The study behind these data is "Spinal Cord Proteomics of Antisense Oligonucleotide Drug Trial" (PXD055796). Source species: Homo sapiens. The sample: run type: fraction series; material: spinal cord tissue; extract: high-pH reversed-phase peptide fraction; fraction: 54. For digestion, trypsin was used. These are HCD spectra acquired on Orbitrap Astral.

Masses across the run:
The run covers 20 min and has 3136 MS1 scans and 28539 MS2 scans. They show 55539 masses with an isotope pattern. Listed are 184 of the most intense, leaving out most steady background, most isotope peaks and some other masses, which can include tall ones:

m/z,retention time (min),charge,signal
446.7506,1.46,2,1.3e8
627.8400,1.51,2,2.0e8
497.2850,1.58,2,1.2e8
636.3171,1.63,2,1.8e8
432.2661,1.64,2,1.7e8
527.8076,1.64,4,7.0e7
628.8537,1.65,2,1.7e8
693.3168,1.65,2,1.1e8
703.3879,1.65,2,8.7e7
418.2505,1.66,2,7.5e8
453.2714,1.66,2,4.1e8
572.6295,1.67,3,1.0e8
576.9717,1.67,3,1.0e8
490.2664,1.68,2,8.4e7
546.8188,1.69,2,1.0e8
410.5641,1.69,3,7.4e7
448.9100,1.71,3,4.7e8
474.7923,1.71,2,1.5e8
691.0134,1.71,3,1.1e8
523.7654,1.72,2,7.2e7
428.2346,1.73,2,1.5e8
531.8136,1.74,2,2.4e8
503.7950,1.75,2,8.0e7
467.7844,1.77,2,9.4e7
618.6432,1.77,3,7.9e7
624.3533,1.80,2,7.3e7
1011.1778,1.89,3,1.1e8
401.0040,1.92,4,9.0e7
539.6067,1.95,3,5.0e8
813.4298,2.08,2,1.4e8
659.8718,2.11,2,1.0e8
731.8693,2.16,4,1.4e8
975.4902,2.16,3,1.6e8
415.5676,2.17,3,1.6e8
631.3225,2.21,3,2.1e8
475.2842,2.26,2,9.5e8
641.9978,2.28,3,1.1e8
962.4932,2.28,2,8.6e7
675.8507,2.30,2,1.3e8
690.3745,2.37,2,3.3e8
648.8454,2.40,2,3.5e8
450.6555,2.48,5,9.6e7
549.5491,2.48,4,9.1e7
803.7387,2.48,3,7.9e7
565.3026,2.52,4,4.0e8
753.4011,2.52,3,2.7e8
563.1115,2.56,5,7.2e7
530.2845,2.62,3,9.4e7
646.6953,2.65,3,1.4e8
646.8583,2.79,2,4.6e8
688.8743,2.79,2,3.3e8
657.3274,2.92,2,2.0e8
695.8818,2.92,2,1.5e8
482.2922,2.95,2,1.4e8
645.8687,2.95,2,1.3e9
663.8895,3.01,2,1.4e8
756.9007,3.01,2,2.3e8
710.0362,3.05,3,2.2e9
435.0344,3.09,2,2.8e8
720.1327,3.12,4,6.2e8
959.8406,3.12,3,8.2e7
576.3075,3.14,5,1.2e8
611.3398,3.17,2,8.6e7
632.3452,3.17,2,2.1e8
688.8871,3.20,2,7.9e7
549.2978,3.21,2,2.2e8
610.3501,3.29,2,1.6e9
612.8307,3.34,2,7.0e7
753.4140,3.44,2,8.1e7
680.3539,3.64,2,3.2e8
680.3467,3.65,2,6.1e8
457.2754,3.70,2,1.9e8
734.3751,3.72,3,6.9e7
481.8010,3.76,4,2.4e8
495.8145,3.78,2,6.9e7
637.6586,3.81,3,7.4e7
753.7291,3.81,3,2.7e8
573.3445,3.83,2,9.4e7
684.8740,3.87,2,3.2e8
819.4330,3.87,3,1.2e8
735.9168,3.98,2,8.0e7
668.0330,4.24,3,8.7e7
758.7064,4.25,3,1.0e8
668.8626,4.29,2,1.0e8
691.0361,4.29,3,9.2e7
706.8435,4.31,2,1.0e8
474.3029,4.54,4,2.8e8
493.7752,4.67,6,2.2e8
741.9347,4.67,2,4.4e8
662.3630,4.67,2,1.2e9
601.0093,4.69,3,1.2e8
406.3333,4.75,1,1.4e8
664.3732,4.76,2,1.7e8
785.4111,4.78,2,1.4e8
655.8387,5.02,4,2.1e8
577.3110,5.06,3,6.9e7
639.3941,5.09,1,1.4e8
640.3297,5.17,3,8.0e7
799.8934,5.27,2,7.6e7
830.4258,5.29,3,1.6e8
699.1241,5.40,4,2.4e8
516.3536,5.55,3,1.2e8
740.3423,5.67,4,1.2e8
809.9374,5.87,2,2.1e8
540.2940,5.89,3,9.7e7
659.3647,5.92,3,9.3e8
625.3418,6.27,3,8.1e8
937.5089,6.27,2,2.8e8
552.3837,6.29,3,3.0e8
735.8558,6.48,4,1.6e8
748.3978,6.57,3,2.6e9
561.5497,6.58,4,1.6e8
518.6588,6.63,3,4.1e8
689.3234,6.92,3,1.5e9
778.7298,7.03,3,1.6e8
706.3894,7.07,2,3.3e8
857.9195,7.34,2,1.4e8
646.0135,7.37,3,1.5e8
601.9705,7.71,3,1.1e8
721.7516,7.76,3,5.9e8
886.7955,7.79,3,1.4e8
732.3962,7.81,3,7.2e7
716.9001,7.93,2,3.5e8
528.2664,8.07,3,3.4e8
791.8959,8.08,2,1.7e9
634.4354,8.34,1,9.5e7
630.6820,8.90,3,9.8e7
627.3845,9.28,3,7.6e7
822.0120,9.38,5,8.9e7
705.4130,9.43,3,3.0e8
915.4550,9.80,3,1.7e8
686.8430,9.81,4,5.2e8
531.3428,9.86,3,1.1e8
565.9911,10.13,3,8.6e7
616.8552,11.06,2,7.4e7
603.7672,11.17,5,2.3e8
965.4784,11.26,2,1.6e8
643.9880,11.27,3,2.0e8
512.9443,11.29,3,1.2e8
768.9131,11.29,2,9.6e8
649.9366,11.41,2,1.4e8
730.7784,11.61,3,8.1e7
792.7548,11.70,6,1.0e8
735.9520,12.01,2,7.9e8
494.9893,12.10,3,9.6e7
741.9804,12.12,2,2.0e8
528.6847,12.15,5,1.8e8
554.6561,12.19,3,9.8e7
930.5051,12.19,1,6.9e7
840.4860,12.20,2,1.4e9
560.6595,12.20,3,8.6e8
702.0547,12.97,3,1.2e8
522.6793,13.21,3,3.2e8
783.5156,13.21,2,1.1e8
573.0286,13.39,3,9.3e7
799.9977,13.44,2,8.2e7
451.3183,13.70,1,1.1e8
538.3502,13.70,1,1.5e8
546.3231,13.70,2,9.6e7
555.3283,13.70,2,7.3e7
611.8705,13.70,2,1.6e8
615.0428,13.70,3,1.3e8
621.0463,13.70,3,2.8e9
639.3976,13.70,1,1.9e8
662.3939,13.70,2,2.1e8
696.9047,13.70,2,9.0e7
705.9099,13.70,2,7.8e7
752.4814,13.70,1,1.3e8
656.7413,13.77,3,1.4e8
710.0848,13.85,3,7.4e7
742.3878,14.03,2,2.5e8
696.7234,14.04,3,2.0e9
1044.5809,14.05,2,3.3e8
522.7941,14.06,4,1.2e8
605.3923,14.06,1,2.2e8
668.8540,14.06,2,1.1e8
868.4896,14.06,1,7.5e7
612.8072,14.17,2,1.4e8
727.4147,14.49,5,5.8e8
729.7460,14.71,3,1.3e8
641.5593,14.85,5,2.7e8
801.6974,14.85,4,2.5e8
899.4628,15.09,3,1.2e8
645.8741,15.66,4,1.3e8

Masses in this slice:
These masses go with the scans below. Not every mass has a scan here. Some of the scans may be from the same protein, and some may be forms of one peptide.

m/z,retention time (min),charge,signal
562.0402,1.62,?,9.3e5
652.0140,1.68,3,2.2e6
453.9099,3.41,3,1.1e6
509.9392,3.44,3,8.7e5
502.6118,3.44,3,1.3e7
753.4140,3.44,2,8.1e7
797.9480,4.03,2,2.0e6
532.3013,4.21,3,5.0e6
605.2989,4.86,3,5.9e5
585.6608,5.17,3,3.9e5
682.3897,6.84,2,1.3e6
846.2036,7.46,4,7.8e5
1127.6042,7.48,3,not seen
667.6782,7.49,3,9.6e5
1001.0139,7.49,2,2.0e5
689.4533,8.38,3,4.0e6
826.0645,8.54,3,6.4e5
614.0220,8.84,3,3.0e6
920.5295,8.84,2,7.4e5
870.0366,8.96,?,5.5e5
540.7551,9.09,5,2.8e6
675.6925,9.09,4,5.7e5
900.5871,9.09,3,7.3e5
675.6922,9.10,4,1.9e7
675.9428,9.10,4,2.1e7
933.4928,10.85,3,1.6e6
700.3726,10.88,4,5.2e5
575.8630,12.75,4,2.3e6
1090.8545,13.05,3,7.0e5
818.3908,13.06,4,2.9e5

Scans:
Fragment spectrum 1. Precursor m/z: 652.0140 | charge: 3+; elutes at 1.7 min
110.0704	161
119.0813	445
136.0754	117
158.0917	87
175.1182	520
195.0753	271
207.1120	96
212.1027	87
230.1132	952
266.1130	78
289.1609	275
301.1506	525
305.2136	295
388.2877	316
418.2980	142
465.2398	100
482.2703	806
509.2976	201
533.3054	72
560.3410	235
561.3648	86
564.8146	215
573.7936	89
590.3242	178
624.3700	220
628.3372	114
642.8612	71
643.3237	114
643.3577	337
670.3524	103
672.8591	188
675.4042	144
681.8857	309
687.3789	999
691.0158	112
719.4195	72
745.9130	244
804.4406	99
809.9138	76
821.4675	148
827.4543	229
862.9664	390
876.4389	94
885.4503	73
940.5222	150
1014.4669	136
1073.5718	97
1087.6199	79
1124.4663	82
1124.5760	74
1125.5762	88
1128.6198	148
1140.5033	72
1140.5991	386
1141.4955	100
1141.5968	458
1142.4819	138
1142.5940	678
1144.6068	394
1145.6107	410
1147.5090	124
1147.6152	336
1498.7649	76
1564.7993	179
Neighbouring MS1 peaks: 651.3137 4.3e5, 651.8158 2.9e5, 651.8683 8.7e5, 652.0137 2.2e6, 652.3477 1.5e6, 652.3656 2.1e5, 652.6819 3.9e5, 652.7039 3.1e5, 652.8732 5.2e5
Potential peptides: {"TQAYQDQK[+304.2071]PGTSGLR": 0.99}
Fragment matches: 136.0754 imm. Y | 158.0917 y1-NH3 | 175.1182 y1 | 212.1027 b2-H2O | 230.1132 b2 | 301.1506 b3 | 305.2136 whole tag | 533.3054 y5 | 560.3410 y8²⁺ | 590.3242 y6 | 624.3700 y9²⁺ | 670.3524 y7-NH3 | 681.8857 y10²⁺ | 687.3789 y7 | 745.9130 y11²⁺ | 827.4543 y12²⁺ | 862.9664 y13²⁺

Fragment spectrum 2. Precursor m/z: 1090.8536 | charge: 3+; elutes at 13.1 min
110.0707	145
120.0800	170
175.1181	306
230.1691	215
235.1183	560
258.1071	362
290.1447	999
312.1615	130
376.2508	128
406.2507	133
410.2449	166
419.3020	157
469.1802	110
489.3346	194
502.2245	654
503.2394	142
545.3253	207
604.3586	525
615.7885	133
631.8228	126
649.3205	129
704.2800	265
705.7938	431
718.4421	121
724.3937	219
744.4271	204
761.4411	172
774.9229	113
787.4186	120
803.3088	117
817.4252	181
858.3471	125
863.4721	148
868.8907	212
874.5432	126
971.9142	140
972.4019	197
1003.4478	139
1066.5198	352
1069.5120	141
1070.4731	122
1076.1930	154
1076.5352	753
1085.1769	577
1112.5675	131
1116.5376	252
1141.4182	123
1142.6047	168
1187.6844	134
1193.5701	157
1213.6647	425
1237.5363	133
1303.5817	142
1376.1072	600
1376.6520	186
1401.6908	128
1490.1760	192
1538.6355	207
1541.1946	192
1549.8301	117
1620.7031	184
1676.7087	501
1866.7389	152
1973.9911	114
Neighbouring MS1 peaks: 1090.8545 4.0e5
Potential peptides: {"[+304.2071]-ALDRLQ[+0.9840]EVPHEGPMC[+57.0215]DLLWSDPDDR with an M+1 precursor": 0.85}
Fragment matches: 110.0707 imm. H | 175.1181 y1 | 290.1447 y2 | 376.2508 b1 | 489.3346 b2 | 502.2245 y4 | 604.3586 b3 | 704.2800 y6 | 724.3937 b10-NH3²⁺ | 817.4252 b12-NH3²⁺ | 971.9142 y16²⁺ | 1003.4478 y8 | 1116.5376 y9 | 1213.6647 b8-NH3 | 1676.7087 y14

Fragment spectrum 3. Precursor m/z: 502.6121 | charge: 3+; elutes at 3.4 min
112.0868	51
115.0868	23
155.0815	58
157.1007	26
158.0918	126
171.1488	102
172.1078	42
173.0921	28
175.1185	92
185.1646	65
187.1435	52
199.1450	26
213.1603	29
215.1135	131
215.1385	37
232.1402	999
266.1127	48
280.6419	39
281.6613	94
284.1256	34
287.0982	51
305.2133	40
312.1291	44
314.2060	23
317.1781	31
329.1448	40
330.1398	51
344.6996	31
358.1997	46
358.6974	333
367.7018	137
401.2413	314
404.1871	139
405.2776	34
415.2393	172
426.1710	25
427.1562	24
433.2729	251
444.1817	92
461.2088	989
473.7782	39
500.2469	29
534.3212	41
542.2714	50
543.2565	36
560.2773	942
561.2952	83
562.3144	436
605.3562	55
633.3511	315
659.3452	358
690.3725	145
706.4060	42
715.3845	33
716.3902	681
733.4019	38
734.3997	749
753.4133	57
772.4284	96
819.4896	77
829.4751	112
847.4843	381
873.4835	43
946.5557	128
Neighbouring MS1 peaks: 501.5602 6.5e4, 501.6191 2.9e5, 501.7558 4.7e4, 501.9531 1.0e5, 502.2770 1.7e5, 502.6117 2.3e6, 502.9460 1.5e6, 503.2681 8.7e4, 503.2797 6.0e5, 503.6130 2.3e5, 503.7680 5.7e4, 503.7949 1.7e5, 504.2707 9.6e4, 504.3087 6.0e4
Potential peptides: {"[+304.2071]-QEATLVVGGDGR": 0.99}
Fragment matches: 112.0868 imm. R-NH3 | 155.0815 internal AT-H2O | 158.0918 y1-NH3 | 171.1488 internal VV-CO | 173.0921 internal AT | 175.1185 y1 | 185.1646 internal LV-CO | 187.1435 internal TL-CO | 199.1450 internal VV | 213.1603 internal LV | 215.1135 y2-NH3 | 215.1385 internal TL | 232.1402 y2 | 280.6419 y6²⁺ | 287.0982 internal GGDG | 305.2133 whole tag | 314.2060 internal TLV | 329.1448 internal VGGD | 330.1398 y3-NH3 | 404.1871 y4 | 405.2776 a1 | 433.2729 b1 | 444.1817 y5-NH3 | 461.2088 y5 | 534.3212 a2 | 542.2714 y6-H2O | 543.2565 y6-NH3 | 560.2773 y6 | 562.3144 b2 | 605.3562 a3 | 633.3511 b3 | 659.3452 y7 | 706.4060 a4 | 716.3902 b4-H2O | 734.3997 b4 | 753.4133 parent²⁺ | 772.4284 y8 | 819.4896 a5 | 829.4751 b5-H2O | 847.4843 b5 | 873.4835 y9 | 946.5557 b6

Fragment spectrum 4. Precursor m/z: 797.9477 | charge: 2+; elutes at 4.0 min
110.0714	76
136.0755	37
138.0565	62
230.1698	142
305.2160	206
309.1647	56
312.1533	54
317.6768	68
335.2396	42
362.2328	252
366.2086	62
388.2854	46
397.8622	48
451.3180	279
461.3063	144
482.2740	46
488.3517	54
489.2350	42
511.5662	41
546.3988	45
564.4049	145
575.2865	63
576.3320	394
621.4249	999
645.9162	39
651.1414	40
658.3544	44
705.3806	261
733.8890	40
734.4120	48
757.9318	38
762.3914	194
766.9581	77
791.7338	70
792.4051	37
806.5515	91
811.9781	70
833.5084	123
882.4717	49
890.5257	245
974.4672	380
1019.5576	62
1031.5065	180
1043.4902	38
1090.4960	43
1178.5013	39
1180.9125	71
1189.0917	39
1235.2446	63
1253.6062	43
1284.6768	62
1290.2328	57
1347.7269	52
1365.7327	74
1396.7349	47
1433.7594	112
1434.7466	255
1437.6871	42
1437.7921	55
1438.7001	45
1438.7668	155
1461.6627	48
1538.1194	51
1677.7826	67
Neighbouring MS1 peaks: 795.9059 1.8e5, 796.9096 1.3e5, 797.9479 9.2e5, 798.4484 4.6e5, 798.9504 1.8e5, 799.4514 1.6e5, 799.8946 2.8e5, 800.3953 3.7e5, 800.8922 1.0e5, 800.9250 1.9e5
Potential peptides: {"[+304.2071]-GVDEGPN[+0.9840]GLK[+304.2071]": 0.99}
Fragment matches: 305.2160 whole tag | 362.2328 b1 | 451.3180 y1 | 461.3063 b2 | 564.4049 y2 | 576.3320 b3 | 621.4249 y3 | 705.3806 b4 | 762.3914 b5 | 833.5084 y5 | 890.5257 y6 | 974.4672 b7 | 1019.5576 y7 | 1031.5065 b8

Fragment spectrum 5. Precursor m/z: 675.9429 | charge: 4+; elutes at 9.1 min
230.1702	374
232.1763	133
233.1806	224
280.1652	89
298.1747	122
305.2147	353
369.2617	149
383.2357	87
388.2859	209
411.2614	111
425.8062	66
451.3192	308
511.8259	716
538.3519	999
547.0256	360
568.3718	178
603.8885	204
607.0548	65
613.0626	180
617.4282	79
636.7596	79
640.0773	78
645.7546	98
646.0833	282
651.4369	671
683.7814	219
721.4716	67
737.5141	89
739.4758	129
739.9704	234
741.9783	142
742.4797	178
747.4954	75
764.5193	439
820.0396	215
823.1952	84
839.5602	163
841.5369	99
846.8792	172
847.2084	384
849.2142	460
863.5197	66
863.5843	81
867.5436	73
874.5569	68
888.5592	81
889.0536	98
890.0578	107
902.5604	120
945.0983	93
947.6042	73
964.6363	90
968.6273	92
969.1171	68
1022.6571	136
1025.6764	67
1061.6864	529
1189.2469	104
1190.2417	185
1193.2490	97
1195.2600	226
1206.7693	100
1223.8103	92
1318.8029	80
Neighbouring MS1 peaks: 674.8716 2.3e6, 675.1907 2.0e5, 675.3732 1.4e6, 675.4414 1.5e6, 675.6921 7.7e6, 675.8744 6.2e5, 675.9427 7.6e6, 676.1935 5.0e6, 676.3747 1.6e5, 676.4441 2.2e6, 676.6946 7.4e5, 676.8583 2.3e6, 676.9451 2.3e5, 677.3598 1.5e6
Potential peptides: {"[+304.2071]-K[+304.2071]LGN[+0.9840]LAK[+304.2071]PTVIISK[+304.2071] with an M+1 precursor": 0.90}
Fragment matches: 280.1652 internal PTV-H2O | 298.1747 internal PTV | 305.2147 whole tag | 369.2617 b1²⁺ | 411.2614 internal PTVI | 425.8062 b2²⁺ | 451.3192 y1 | 511.8259 b4²⁺ | 538.3519 y2 | 547.0256 b7³⁺ | 568.3718 b5²⁺ | 603.8885 b6²⁺ | 613.0626 b9³⁺ | 617.4282 internal LAK[+304.2071] | 646.0833 b10³⁺ | 651.4369 y3 | 683.7814 b11³⁺ | 721.4716 b12³⁺ | 737.5141 b1 | 747.4954 y8²⁺ | 764.5193 y4 | 820.0396 b7²⁺ | 839.5602 y10²⁺ | 863.5843 y5 | 888.5592 y11-NH3²⁺ | 889.0536 y11-NH3²⁺ isotope | 947.6042 y6-NH3 | 964.6363 y6 | 968.6273 b10²⁺ | 1022.6571 b4 | 1061.6864 y7 | 1206.7693 b6

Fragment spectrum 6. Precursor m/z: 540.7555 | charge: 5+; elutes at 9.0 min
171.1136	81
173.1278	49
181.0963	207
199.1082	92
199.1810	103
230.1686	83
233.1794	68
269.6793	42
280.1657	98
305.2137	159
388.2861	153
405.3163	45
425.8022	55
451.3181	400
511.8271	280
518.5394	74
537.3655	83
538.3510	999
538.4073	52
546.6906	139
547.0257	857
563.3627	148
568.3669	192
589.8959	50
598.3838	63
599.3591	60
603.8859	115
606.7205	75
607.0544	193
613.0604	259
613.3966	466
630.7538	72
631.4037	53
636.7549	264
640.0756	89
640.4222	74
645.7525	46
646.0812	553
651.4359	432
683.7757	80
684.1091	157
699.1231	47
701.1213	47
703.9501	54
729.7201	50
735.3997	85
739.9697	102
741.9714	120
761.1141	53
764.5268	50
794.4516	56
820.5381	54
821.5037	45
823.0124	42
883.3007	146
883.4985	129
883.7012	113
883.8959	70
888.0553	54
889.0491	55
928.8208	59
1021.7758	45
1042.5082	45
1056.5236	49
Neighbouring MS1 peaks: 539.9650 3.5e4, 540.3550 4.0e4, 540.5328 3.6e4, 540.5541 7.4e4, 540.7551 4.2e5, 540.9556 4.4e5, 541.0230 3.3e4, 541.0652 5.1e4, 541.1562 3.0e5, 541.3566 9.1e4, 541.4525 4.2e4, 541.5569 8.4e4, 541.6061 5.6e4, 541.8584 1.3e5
Potential peptides: {"[+304.2071]-K[+304.2071]LGN[+0.9840]LAK[+304.2071]PTVIISK[+304.2071]": 0.95}
Fragment matches: 171.1136 internal LG | 181.0963 internal PT-H2O | 199.1082 internal PT | 269.6793 y2²⁺ | 305.2137 whole tag | 425.8022 b2²⁺ | 451.3181 y1 | 511.8271 b4²⁺ | 538.3510 y2 | 547.0257 b7³⁺ | 568.3669 b5²⁺ | 598.3838 y11³⁺ | 603.8859 b6²⁺ | 613.0604 b9³⁺ | 613.3966 internal K[+304.2071]PT-H2O | 631.4037 internal K[+304.2071]PT | 646.0812 b10³⁺ | 651.4359 y3 | 683.7757 b11³⁺ | 684.1091 b11³⁺ isotope | 764.5268 y4 | 888.0553 y11-H2O²⁺

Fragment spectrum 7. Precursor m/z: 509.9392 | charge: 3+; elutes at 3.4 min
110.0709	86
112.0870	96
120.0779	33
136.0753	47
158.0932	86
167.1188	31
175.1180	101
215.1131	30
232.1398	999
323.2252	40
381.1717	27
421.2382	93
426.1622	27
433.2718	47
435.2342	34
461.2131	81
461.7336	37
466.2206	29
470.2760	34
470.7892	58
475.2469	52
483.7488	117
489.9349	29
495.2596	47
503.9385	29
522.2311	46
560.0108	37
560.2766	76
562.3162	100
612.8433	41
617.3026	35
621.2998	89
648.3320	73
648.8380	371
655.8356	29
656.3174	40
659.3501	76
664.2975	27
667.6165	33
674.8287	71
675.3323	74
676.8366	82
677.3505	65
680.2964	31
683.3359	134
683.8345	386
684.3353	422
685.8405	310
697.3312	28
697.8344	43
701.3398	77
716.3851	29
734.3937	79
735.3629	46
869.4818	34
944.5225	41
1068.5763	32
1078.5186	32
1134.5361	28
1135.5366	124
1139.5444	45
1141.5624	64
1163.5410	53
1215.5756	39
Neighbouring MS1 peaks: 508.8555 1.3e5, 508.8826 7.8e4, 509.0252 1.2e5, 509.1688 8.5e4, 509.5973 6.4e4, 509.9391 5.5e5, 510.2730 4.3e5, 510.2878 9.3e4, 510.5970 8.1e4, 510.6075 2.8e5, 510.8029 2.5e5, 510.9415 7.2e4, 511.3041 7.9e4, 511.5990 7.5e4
Potential peptides: no peptide assigned

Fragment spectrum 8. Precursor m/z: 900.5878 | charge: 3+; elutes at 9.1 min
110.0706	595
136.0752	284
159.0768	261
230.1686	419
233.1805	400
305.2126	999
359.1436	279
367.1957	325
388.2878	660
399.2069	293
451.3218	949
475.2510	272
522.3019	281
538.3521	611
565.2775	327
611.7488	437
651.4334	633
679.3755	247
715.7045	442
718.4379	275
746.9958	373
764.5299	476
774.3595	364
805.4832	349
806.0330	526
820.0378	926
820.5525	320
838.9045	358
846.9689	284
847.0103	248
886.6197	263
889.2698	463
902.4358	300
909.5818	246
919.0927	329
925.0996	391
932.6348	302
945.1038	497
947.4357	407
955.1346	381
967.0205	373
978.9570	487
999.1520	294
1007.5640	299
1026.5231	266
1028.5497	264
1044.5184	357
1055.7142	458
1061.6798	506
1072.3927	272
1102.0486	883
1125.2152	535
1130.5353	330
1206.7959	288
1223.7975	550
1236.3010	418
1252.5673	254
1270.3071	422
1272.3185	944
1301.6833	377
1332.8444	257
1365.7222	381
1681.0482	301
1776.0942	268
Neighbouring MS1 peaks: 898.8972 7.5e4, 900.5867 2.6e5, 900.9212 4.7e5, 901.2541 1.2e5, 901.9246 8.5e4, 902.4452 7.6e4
The same neutral mass as scan 6, in a different charge state and at about the same time. Recurring here: that scan's y1, y2, y3 and y4.
Potential peptides: {"[+304.2071]-K[+304.2071]LGN[+0.9840]LAK[+304.2071]PTVIISK[+304.2071]": 0.50}
Fragment matches: 305.2126 whole tag | 451.3218 y1 | 538.3521 y2 | 651.4334 y3 | 764.5299 y4 | 820.0378 b7²⁺ | 919.0927 b9²⁺ | 1061.6798 y7 | 1125.2152 b13²⁺ | 1776.0942 y11-NH3

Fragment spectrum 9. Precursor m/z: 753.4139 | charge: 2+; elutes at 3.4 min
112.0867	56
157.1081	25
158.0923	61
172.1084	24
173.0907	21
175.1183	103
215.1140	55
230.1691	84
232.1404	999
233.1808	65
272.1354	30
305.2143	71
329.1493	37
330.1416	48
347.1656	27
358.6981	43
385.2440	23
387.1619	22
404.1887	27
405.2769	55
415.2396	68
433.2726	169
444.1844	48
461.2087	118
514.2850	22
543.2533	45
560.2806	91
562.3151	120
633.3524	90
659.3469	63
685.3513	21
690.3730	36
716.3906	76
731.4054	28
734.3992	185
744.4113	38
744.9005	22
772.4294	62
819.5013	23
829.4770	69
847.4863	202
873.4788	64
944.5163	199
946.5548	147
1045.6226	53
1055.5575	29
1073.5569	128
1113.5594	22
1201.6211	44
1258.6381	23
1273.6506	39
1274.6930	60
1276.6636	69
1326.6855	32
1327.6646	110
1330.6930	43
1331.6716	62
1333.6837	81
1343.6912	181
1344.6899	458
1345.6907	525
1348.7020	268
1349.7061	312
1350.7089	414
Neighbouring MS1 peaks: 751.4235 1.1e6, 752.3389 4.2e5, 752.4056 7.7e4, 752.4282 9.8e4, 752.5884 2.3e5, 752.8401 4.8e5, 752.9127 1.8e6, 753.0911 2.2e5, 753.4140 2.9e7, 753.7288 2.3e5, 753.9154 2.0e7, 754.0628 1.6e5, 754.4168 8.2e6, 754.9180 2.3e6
Same neutral mass as scan 3, at another charge and at about the same time. The peaks in common include scan 3's y1, y2, y4, y5, y6, y7, y8 and y9.
Potential peptides: {"[+304.2071]-QEATLVVGGDGR": 0.99}
Fragment matches: 112.0867 imm. R-NH3 | 157.1081 y1-H2O | 158.0923 y1-NH3 | 173.0907 internal AT | 175.1183 y1 | 215.1140 y2-NH3 | 232.1404 y2 | 305.2143 whole tag | 330.1416 y3-NH3 | 347.1656 y3 | 385.2440 internal ATLV | 387.1619 y4-NH3 | 404.1887 y4 | 405.2769 a1 | 433.2726 b1 | 444.1844 y5-NH3 | 461.2087 y5 | 543.2533 y6-NH3 | 560.2806 y6 | 562.3151 b2 | 633.3524 b3 | 659.3469 y7 | 716.3906 b4-H2O | 734.3992 b4 | 744.4113 parent-H2O²⁺ | 744.9005 parent-NH3²⁺ | 772.4294 y8 | 829.4770 b5-H2O | 847.4863 b5 | 873.4788 y9 | 944.5163 y10 | 946.5548 b6 | 1045.6226 b7 | 1055.5575 y11-H2O | 1073.5569 y11 | 1274.6930 b10

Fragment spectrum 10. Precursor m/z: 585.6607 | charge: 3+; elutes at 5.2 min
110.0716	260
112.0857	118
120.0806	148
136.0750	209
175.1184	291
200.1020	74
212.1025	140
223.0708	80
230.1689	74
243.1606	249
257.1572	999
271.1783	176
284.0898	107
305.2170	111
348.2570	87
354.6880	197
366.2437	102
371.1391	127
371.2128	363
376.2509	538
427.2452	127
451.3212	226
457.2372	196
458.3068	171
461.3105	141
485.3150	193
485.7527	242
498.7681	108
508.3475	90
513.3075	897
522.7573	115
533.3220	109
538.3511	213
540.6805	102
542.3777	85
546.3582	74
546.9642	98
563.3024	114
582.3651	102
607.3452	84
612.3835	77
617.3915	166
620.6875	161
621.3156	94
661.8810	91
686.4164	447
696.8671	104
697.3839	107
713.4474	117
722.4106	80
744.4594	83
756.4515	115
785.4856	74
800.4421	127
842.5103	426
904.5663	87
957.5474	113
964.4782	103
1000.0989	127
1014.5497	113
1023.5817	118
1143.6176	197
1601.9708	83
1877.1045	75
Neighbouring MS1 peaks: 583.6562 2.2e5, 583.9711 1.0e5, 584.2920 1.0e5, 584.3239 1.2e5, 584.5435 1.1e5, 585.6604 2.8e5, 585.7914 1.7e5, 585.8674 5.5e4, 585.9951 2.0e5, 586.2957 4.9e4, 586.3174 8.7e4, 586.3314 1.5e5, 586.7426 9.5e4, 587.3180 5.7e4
Potential peptides: {"[+304.2071]-AHVEGDGVVEGIIR": 0.99}
Fragment matches: 110.0716 imm. H | 112.0857 imm. R-NH3 | 175.1184 y1 | 257.1572 b2²⁺ | 271.1783 y2-NH3 | 348.2570 a1 | 371.2128 b4²⁺ | 376.2509 b1 | 457.2372 b6²⁺ | 458.3068 y4 | 485.3150 a2 | 485.7527 b7²⁺ | 498.7681 y10-H2O²⁺ | 513.3075 b2 | 563.3024 y11-H2O²⁺ | 612.3835 b3 | 686.4164 y6 | 785.4856 y7 | 842.5103 y8 | 957.5474 y9 | 1014.5497 y10

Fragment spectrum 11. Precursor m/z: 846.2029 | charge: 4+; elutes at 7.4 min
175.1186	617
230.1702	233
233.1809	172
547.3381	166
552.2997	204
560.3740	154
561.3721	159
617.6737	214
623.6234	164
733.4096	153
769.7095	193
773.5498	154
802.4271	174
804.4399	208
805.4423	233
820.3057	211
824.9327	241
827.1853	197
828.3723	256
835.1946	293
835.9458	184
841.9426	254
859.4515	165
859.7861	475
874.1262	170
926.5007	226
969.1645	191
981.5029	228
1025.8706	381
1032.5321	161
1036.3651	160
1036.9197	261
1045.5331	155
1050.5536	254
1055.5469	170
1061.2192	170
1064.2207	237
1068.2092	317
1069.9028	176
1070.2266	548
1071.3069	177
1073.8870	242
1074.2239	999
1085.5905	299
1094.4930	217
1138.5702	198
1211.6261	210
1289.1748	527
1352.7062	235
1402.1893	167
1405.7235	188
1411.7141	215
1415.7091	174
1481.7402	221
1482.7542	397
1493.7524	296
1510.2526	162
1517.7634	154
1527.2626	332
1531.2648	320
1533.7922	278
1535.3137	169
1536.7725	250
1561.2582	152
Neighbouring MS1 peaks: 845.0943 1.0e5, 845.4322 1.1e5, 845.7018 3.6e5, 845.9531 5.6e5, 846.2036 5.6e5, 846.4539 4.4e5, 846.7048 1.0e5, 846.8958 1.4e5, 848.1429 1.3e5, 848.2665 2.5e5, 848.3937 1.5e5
Potential peptides: {"[+304.2071]-LAAEDATNEK[+304.2071]QALQGEREGLEETLR with an M+2 precursor": 0.30}
Fragment matches: 175.1186 y1 | 560.3740 b3 | 561.3721 b3 isotope | 804.4399 b5 | 805.4423 b5 isotope | 859.4515 y20³⁺ | 859.7861 y20³⁺ isotope | 874.1262 b19³⁺ | 1402.1893 y22-NH3²⁺ | 1481.7402 y24²⁺

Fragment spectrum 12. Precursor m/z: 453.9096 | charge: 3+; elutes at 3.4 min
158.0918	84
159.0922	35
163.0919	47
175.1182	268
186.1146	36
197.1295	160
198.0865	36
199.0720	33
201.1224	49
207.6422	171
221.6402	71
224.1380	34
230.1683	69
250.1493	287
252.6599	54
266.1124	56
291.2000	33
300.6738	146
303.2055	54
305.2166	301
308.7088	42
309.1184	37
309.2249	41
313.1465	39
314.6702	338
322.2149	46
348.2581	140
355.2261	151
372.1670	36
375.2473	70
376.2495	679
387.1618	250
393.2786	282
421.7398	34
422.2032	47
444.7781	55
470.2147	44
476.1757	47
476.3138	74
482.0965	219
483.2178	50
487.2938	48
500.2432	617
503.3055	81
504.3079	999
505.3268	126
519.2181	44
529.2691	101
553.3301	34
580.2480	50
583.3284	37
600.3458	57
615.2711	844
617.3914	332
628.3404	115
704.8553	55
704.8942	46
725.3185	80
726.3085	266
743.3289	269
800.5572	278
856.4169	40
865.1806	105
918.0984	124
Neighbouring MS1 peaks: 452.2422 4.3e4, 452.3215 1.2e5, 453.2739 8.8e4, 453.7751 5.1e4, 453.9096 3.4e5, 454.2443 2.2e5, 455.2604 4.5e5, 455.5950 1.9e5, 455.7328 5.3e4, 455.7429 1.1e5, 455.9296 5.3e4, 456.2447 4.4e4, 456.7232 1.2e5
Potential peptides: {"[+304.2071]-AQLQDLN[-17.0265]DR": 0.70}
Fragment matches: 158.0918 y1-NH3 | 175.1182 y1 | 348.2581 a1 | 372.1670 y6²⁺ | 376.2495 b1 | 387.1618 y3 | 476.3138 a2 | 483.2178 y4-NH3 | 500.2432 y4 | 504.3079 b2 | 615.2711 y5 | 617.3914 b3 | 725.3185 y6-H2O | 726.3085 y6-NH3 | 743.3289 y6 | 856.4169 y7

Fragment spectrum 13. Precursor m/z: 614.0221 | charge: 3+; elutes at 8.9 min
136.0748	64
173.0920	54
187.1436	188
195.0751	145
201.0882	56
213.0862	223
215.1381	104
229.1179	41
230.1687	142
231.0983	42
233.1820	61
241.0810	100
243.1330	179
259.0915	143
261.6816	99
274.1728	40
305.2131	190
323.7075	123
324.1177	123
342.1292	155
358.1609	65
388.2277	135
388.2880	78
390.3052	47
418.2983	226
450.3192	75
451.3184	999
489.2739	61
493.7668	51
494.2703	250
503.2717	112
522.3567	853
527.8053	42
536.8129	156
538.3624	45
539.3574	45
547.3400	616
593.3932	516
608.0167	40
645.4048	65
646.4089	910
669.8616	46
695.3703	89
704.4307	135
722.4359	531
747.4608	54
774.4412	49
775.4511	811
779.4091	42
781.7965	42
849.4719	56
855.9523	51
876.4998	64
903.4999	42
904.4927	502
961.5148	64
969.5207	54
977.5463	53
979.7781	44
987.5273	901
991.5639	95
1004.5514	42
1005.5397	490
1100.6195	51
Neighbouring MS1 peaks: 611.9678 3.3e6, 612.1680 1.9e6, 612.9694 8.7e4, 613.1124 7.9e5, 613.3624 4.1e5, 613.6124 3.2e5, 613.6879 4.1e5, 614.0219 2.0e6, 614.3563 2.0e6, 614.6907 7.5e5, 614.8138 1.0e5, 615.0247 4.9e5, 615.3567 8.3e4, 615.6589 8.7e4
Potential peptides: {"[+304.2071]-IEVEETIEAAK[+304.2071]": 0.99}
Fragment matches: 173.0920 internal EA-CO | 187.1436 internal TI-CO | 201.0882 internal EA | 213.0862 internal ET-H2O | 215.1381 internal TI | 229.1179 internal EV | 231.0983 internal ET | 241.0810 internal EE-H2O | 243.1330 internal IE | 259.0915 internal EE | 261.6816 y2²⁺ | 305.2131 whole tag | 358.1609 internal EVE | 390.3052 a1 | 418.2983 b1 | 451.3184 y1 | 522.3567 y2 | 547.3400 b2 | 593.3932 y3 | 608.0167 parent-H2O³⁺ | 646.4089 b3 | 704.4307 y4-H2O | 722.4359 y4 | 747.4608 a4 | 775.4511 b4 | 876.4998 a5 | 904.4927 b5 | 977.5463 a6 | 987.5273 b6-H2O | 1005.5397 b6 | 1100.6195 b7-H2O

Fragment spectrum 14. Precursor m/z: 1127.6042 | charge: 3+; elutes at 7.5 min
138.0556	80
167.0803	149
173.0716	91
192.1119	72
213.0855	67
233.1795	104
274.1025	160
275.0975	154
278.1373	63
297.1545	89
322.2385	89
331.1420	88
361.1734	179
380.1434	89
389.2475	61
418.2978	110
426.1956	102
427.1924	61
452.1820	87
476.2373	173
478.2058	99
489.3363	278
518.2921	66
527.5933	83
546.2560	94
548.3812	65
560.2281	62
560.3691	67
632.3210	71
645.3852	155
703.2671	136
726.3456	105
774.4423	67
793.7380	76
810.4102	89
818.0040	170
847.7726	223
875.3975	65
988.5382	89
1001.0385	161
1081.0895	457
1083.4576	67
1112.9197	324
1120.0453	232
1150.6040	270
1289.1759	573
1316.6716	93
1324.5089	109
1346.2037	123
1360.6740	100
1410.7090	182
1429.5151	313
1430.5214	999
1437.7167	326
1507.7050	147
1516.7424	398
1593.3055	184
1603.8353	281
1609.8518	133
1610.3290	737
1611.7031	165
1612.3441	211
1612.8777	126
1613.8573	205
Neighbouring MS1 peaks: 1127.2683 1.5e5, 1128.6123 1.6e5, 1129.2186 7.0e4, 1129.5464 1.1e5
Potential peptides: {"[+304.2071]-LAAEDATNEK[+304.2071]QALQGEREGLEETLR with an M+1 precursor": 0.75}
Fragment matches: 389.2475 y3 | 418.2978 b1 | 489.3363 b2 | 518.2921 y4 | 560.3691 b3 | 1081.0895 y16²⁺ | 1346.2037 y21²⁺ | 1410.7090 y22²⁺ | 1437.7167 y23-NH3²⁺

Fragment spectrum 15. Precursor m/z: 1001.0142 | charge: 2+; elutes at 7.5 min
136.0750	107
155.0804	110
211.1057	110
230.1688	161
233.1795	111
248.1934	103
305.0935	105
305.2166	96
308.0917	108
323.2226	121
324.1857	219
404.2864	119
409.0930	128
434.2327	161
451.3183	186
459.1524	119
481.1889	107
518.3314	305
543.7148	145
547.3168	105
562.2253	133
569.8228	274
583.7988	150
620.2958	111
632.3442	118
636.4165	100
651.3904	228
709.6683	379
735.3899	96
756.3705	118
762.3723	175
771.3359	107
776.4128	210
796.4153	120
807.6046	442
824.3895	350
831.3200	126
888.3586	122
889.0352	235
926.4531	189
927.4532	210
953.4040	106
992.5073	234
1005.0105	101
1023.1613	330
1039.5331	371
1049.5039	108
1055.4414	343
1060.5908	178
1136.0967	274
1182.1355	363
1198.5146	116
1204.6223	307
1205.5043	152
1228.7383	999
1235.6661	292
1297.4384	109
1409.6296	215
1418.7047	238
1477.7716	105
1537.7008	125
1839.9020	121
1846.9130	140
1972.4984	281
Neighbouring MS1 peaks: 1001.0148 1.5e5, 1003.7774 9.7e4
Potential peptides: {"[+304.2071]-VNEEWLEGEC[+57.0215]K[+304.2071]": 0.99}
Fragment matches: 305.2166 whole tag | 404.2864 b1 | 451.3183 y1 | 518.3314 b2 | 776.4128 b4 | 926.4531 y5 | 927.4532 y5 isotope | 992.5073 parent-NH3²⁺ | 1039.5331 y6 | 1204.6223 b7

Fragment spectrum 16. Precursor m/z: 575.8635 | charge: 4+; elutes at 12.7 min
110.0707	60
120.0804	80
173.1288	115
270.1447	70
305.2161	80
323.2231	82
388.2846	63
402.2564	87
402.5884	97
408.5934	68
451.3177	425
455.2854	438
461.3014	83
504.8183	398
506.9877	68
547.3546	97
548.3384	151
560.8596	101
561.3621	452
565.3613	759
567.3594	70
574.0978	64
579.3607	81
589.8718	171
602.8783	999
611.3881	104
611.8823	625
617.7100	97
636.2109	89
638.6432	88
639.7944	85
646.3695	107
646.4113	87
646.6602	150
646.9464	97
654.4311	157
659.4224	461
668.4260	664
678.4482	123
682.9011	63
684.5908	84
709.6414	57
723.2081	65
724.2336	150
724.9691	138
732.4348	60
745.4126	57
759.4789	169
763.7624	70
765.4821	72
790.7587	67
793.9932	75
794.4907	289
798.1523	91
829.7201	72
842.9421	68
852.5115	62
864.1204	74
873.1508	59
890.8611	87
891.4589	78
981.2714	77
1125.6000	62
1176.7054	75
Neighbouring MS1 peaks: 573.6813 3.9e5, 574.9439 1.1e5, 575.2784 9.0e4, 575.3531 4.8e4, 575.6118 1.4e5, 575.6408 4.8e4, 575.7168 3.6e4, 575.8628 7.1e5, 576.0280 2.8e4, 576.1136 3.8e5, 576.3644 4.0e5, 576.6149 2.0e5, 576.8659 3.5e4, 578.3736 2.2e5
Potential peptides: {"[+304.2071]-K[+304.2071]GDVLTLLSSINK[+304.2071]": 0.99}
Fragment matches: 305.2161 whole tag | 451.3177 y1 | 455.2854 b3²⁺ | 504.8183 b4²⁺ | 547.3546 y2-H2O | 548.3384 y2-NH3 | 561.3621 b5²⁺ | 565.3613 y2 | 602.8783 b6-H2O²⁺ | 611.8823 b6²⁺ | 659.4224 b7-H2O²⁺ | 668.4260 b7²⁺ | 678.4482 y3 | 724.9691 b8²⁺ | 759.4789 b9-H2O²⁺ | 765.4821 y4 | 852.5115 y5

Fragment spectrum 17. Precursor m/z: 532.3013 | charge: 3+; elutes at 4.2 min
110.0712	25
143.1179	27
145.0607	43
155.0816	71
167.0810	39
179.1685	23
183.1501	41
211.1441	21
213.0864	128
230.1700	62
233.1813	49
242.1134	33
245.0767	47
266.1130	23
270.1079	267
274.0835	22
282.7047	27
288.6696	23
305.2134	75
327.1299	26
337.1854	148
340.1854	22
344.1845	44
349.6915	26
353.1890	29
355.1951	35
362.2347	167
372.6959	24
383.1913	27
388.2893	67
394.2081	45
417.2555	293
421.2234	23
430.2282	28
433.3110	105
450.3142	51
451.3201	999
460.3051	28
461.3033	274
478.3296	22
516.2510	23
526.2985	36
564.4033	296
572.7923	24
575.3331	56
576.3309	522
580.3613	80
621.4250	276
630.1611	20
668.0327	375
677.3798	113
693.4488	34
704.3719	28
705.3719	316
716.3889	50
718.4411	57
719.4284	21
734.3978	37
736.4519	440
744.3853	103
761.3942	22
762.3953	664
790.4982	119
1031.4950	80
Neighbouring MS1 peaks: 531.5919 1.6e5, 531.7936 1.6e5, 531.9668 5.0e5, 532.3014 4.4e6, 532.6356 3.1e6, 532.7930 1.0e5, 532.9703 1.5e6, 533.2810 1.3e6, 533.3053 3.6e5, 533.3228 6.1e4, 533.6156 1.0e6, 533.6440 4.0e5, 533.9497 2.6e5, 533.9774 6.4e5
Same neutral mass as scan 4, at another charge and at about the same time. Shared peaks include that scan's b2, b3, b4, b5, b8, y1, y2 and y3.
Potential peptides: {"[+304.2071]-GVDEGPN[+0.9840]GLK[+304.2071]": 0.99}
Fragment matches: 155.0816 internal GP | 213.0864 internal PN[+0.9840] | 245.0767 internal DE | 270.1079 internal GPN[+0.9840] | 282.7047 y2²⁺ | 305.2134 whole tag | 327.1299 internal GPN[+0.9840]G | 362.2347 b1 | 383.1913 internal PN[+0.9840]GL | 417.2555 y5²⁺ | 433.3110 a2 | 451.3201 y1 | 461.3033 b2 | 526.2985 parent-H2O³⁺ | 564.4033 y2 | 576.3309 b3 | 621.4250 y3 | 677.3798 a4 | 705.3719 b4 | 718.4411 y4-H2O | 719.4284 y4-NH3 | 734.3978 a5 | 736.4519 y4 | 744.3853 b5-H2O | 762.3953 b5 | 1031.4950 b8

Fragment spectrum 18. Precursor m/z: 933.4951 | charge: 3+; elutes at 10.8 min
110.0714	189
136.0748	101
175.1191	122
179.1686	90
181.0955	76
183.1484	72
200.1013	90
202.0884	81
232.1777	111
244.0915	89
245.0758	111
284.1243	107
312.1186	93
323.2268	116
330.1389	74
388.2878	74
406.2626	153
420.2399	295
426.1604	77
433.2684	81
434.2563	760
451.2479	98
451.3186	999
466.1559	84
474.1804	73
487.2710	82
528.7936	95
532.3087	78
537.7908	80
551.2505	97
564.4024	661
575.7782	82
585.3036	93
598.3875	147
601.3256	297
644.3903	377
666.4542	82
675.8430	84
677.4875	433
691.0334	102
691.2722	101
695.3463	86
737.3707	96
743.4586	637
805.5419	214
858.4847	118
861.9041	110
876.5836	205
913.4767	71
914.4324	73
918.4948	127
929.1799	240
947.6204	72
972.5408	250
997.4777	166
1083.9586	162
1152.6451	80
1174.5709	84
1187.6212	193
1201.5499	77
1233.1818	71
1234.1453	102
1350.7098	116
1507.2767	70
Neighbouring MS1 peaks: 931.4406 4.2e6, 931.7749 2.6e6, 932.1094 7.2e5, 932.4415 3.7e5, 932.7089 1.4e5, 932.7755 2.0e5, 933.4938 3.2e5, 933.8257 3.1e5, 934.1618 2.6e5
Potential peptides: {"[+304.2071]-EPIVDNTNYGADEEAAGALLK[+304.2071]": 0.99}
Fragment matches: 136.0748 imm. Y | 200.1013 internal AAG | 244.0915 internal GAD | 245.0758 internal DE | 330.1389 internal NTN | 406.2626 a1 | 434.2563 b1 | 451.3186 y1 | 564.4024 y2 | 644.3903 b3 | 677.4875 y3 | 743.4586 b4 | 805.5419 y5 | 858.4847 b5 | 876.5836 y6 | 947.6204 y7 | 1187.6212 b8

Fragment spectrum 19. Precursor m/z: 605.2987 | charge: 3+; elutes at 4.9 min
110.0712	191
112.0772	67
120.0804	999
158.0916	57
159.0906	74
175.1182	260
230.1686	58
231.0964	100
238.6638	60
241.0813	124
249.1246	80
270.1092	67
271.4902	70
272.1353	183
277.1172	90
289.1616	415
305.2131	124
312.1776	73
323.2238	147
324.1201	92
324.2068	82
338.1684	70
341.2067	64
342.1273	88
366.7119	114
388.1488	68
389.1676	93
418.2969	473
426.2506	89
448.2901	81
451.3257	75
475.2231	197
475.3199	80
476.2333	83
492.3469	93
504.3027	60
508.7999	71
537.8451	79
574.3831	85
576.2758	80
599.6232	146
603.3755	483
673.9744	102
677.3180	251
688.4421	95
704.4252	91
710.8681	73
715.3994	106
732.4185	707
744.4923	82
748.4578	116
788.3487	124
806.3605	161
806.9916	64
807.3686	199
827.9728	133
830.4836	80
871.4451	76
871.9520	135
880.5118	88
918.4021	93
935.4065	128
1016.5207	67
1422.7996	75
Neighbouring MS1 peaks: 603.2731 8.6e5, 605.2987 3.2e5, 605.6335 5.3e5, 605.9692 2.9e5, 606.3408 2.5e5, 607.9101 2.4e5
Potential peptides: {"[+304.2071]-LGQEFEETTADNR": 0.99}
Fragment matches: 120.0804 imm. F | 158.0916 y1-NH3 | 175.1182 y1 | 231.0964 internal ET | 249.1246 internal EF-CO | 272.1353 y2-NH3 | 277.1172 internal EF | 289.1616 y2 | 305.2131 whole tag | 389.1676 internal TTAD | 418.2969 b1 | 475.2231 y4 | 475.3199 b2 | 576.2758 y5 | 599.6232 parent-NH3³⁺ | 603.3755 b3 | 677.3180 y6 | 704.4252 a4 | 732.4185 b4 | 788.3487 y7-H2O | 806.3605 y7 | 935.4065 y8

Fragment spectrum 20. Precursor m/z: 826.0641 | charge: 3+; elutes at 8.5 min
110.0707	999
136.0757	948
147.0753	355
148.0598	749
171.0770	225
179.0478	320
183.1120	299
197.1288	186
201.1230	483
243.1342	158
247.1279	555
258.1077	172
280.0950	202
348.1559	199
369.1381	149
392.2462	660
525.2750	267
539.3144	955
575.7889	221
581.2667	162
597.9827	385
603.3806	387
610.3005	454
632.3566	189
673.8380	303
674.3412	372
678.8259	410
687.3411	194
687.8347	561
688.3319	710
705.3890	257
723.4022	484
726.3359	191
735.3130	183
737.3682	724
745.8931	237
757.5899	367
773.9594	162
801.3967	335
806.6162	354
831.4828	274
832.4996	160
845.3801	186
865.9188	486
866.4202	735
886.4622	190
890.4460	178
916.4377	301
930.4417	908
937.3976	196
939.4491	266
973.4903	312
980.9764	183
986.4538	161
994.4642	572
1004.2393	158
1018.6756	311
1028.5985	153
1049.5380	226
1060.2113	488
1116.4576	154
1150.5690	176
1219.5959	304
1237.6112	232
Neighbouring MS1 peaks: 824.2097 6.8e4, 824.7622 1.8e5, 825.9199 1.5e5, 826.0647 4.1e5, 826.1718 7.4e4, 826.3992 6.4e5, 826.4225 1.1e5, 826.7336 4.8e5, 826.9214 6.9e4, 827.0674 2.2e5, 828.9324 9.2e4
Potential peptides: {"[+304.2071]-SFPSYYTSHVQEEQIEVE": 0.99}
Fragment matches: 110.0707 imm. H | 136.0757 imm. Y | 148.0598 y1 | 243.1342 internal IE | 247.1279 y2 | 258.1077 internal QE | 348.1559 internal PSY | 392.2462 b1 | 539.3144 b2 | 678.8259 b9-H2O²⁺ | 687.8347 b9²⁺ | 688.3319 b9²⁺ isotope | 705.3890 b4-H2O | 723.4022 b4 | 737.3682 b10²⁺ | 801.3967 b11²⁺ | 865.9188 b12²⁺ | 866.4202 b12²⁺ isotope | 886.4622 b5 | 930.4417 b13²⁺ | 994.4642 b14²⁺ | 1150.5690 b7 | 1219.5959 b8-H2O | 1237.6112 b8

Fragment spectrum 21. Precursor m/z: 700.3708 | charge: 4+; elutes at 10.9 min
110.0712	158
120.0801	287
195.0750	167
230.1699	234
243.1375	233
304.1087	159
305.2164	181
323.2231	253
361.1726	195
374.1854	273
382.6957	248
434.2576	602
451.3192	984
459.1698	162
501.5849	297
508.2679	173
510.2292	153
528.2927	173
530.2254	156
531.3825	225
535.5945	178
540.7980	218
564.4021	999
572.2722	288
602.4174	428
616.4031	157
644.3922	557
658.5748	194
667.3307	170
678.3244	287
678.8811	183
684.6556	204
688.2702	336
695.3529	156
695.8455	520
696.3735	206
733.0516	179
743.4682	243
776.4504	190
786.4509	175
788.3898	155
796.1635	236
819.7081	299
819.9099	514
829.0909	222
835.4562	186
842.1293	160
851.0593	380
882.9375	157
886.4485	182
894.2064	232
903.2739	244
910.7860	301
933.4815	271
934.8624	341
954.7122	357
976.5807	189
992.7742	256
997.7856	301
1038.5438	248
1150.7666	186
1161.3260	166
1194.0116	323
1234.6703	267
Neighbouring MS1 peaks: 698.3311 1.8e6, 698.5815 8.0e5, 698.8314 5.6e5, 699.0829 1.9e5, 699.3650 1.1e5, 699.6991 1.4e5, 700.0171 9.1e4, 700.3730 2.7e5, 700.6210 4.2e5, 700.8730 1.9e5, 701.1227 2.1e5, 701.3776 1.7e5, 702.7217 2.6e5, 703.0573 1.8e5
The same neutral mass as scan 18, in a different charge state and at about the same time. Shared peaks include that scan's b1, b3, b4, y1 and y2.
Potential peptides: {"[+304.2071]-EPIVDNTNYGADEEAAGALLK[+304.2071]": 0.90}
Fragment matches: 305.2164 whole tag | 434.2576 b1 | 451.3192 y1 | 564.4021 y2 | 616.4031 a3 | 644.3922 b3 | 743.4682 b4

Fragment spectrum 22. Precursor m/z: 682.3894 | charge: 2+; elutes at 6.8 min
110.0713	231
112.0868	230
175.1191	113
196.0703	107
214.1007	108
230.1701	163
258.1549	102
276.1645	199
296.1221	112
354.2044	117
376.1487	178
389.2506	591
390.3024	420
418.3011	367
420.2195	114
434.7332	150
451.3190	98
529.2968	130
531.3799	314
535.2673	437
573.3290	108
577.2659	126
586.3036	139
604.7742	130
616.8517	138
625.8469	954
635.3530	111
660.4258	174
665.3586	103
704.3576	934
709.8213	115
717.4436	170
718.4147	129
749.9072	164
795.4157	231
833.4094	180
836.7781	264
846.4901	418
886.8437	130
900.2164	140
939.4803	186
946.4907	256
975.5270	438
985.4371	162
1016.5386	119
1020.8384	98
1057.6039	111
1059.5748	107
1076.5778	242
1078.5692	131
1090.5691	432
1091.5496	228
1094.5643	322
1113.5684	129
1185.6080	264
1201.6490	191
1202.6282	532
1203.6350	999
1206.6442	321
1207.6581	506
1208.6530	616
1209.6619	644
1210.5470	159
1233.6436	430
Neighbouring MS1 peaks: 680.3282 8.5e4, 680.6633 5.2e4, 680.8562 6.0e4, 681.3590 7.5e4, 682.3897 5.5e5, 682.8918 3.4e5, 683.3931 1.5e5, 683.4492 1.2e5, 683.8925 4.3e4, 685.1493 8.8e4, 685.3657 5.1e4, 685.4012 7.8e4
Potential peptides: {"[+304.2071]-LLEGEETRL": 0.99}
Fragment matches: 112.0868 imm. R-NH3 | 389.2506 y3 | 390.3024 a1 | 418.3011 b1 | 531.3799 b2 | 616.8517 b8²⁺ | 660.4258 b3 | 704.3576 y6 | 717.4436 b4 | 833.4094 y7 | 846.4901 b5 | 946.4907 y8 | 975.5270 b6 | 1076.5778 b7

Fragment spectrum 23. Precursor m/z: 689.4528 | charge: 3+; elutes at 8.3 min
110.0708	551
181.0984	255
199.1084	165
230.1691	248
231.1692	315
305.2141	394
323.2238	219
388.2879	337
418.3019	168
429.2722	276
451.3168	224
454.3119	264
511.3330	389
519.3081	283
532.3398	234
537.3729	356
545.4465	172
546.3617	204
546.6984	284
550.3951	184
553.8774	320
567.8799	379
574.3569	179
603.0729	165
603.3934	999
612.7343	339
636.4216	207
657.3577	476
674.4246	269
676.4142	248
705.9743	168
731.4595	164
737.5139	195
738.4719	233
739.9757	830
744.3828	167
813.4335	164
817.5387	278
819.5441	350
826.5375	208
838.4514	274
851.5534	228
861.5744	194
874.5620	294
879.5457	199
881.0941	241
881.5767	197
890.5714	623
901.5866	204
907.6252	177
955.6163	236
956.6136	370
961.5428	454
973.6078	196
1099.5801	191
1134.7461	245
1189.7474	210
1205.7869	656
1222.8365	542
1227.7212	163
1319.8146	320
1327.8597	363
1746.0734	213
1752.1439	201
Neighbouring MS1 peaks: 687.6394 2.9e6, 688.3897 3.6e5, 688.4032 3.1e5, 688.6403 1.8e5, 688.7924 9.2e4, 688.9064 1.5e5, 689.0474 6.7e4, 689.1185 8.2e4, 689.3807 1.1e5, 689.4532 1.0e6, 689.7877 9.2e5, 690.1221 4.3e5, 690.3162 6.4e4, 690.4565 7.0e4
Potential peptides: {"[+304.2071]-K[+304.2071]LGNLAK[+304.2071]PTVI": 0.99}
Fragment matches: 231.1692 y2 | 305.2141 whole tag | 429.2722 y4 | 454.3119 b3²⁺ | 511.3330 b4²⁺ | 567.8799 b5²⁺ | 603.3934 b6²⁺ | 737.5139 b1 | 819.5441 b7²⁺ | 861.5744 y5 | 907.6252 b3 | 1134.7461 b5 | 1205.7869 b6

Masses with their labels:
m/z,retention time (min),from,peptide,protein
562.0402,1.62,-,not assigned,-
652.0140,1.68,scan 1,TQAYQDQK[+304.2071]PGTSGLR,PGM1
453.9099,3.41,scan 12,[+304.2071]-AQLQDLN[-17.0265]DR (uncertain),"NEFL, if the peptide is right"
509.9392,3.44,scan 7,not assigned,-
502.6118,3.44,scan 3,[+304.2071]-QEATLVVGGDGR,PGM1
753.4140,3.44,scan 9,[+304.2071]-QEATLVVGGDGR,PGM1
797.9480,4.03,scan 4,[+304.2071]-GVDEGPN[+0.9840]GLK[+304.2071],GPD1
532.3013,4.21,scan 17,[+304.2071]-GVDEGPN[+0.9840]GLK[+304.2071],GPD1
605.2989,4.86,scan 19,[+304.2071]-LGQEFEETTADNR,PMP2
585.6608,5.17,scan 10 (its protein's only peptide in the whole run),[+304.2071]-AHVEGDGVVEGIIR,SMCHD1 (rests on one peptide)
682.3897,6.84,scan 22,[+304.2071]-LLEGEETRL,NEFL
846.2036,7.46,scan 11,[+304.2071]-LAAEDATNEK[+304.2071]QALQGEREGLEETLR with an M+2 precursor (only a guess),"NEFL, if the peptide is right"
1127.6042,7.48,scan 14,[+304.2071]-LAAEDATNEK[+304.2071]QALQGEREGLEETLR with an M+1 precursor (uncertain),"NEFL, if the peptide is right"
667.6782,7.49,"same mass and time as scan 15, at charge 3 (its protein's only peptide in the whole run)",[+304.2071]-VNEEWLEGEC[+57.0215]K[+304.2071],NCF2 (rests on one peptide)
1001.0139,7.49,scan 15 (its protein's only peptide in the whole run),[+304.2071]-VNEEWLEGEC[+57.0215]K[+304.2071],NCF2 (rests on one peptide)
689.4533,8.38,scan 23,[+304.2071]-K[+304.2071]LGNLAK[+304.2071]PTVI,PMP2
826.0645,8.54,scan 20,[+304.2071]-SFPSYYTSHVQEEQIEVE,NEFL
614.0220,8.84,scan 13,[+304.2071]-IEVEETIEAAK[+304.2071],NEFL
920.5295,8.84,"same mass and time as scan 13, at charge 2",[+304.2071]-IEVEETIEAAK[+304.2071],NEFL
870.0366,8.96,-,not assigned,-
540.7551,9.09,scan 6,[+304.2071]-K[+304.2071]LGN[+0.9840]LAK[+304.2071]PTVIISK[+304.2071],PMP2
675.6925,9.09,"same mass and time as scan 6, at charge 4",[+304.2071]-K[+304.2071]LGN[+0.9840]LAK[+304.2071]PTVIISK[+304.2071],PMP2
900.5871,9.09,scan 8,[+304.2071]-K[+304.2071]LGN[+0.9840]LAK[+304.2071]PTVIISK[+304.2071] (uncertain),"PMP2, if the peptide is right"
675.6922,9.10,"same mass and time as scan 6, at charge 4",[+304.2071]-K[+304.2071]LGN[+0.9840]LAK[+304.2071]PTVIISK[+304.2071],PMP2
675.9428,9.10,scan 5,[+304.2071]-K[+304.2071]LGN[+0.9840]LAK[+304.2071]PTVIISK[+304.2071] with an M+1 precursor,PMP2
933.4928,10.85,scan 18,[+304.2071]-EPIVDNTNYGADEEAAGALLK[+304.2071],SPTA1
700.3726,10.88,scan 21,[+304.2071]-EPIVDNTNYGADEEAAGALLK[+304.2071],SPTA1
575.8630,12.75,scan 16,[+304.2071]-K[+304.2071]GDVLTLLSSINK[+304.2071],SPTA1
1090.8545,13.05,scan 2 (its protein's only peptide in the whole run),[+304.2071]-ALDRLQ[+0.9840]EVPHEGPMC[+57.0215]DLLWSDPDDR with an M+1 precursor,PPP2CA (or a close relative) (rests on one peptide)
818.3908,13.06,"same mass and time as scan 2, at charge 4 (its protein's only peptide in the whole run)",[+304.2071]-ALDRLQ[+0.9840]EVPHEGPMC[+57.0215]DLLWSDPDDR with an M+1 precursor,PPP2CA (or a close relative) (rests on one peptide)

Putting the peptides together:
- Scans 1, 3 and 9: 2 peptides of Phosphoglucomutase-1 (PGM1, P36871). These scans cover residues 9-23 and 53-64 of its 562 residues.
- Scans 5, 6, 19 and 23: 3 peptides of Myelin P2 protein (PMP2, P02689). These scans cover residues 32-45 and 67-79 of its 132 residues. Scan 8 may belong here too.
- Scans 13, 20 and 22: 3 peptides of Neurofilament light polypeptide (NEFL, P07196). These scans cover residues 392-400 and 438-462 of its 543 residues. Scans 11, 12 and 14 may belong here too.
- Scans 16, 18 and 21: 2 peptides of Spectrin alpha chain, erythrocytic 1 (SPTA1, P02549). These scans cover residues 919-939 and 1000-1012 of its 2419 residues.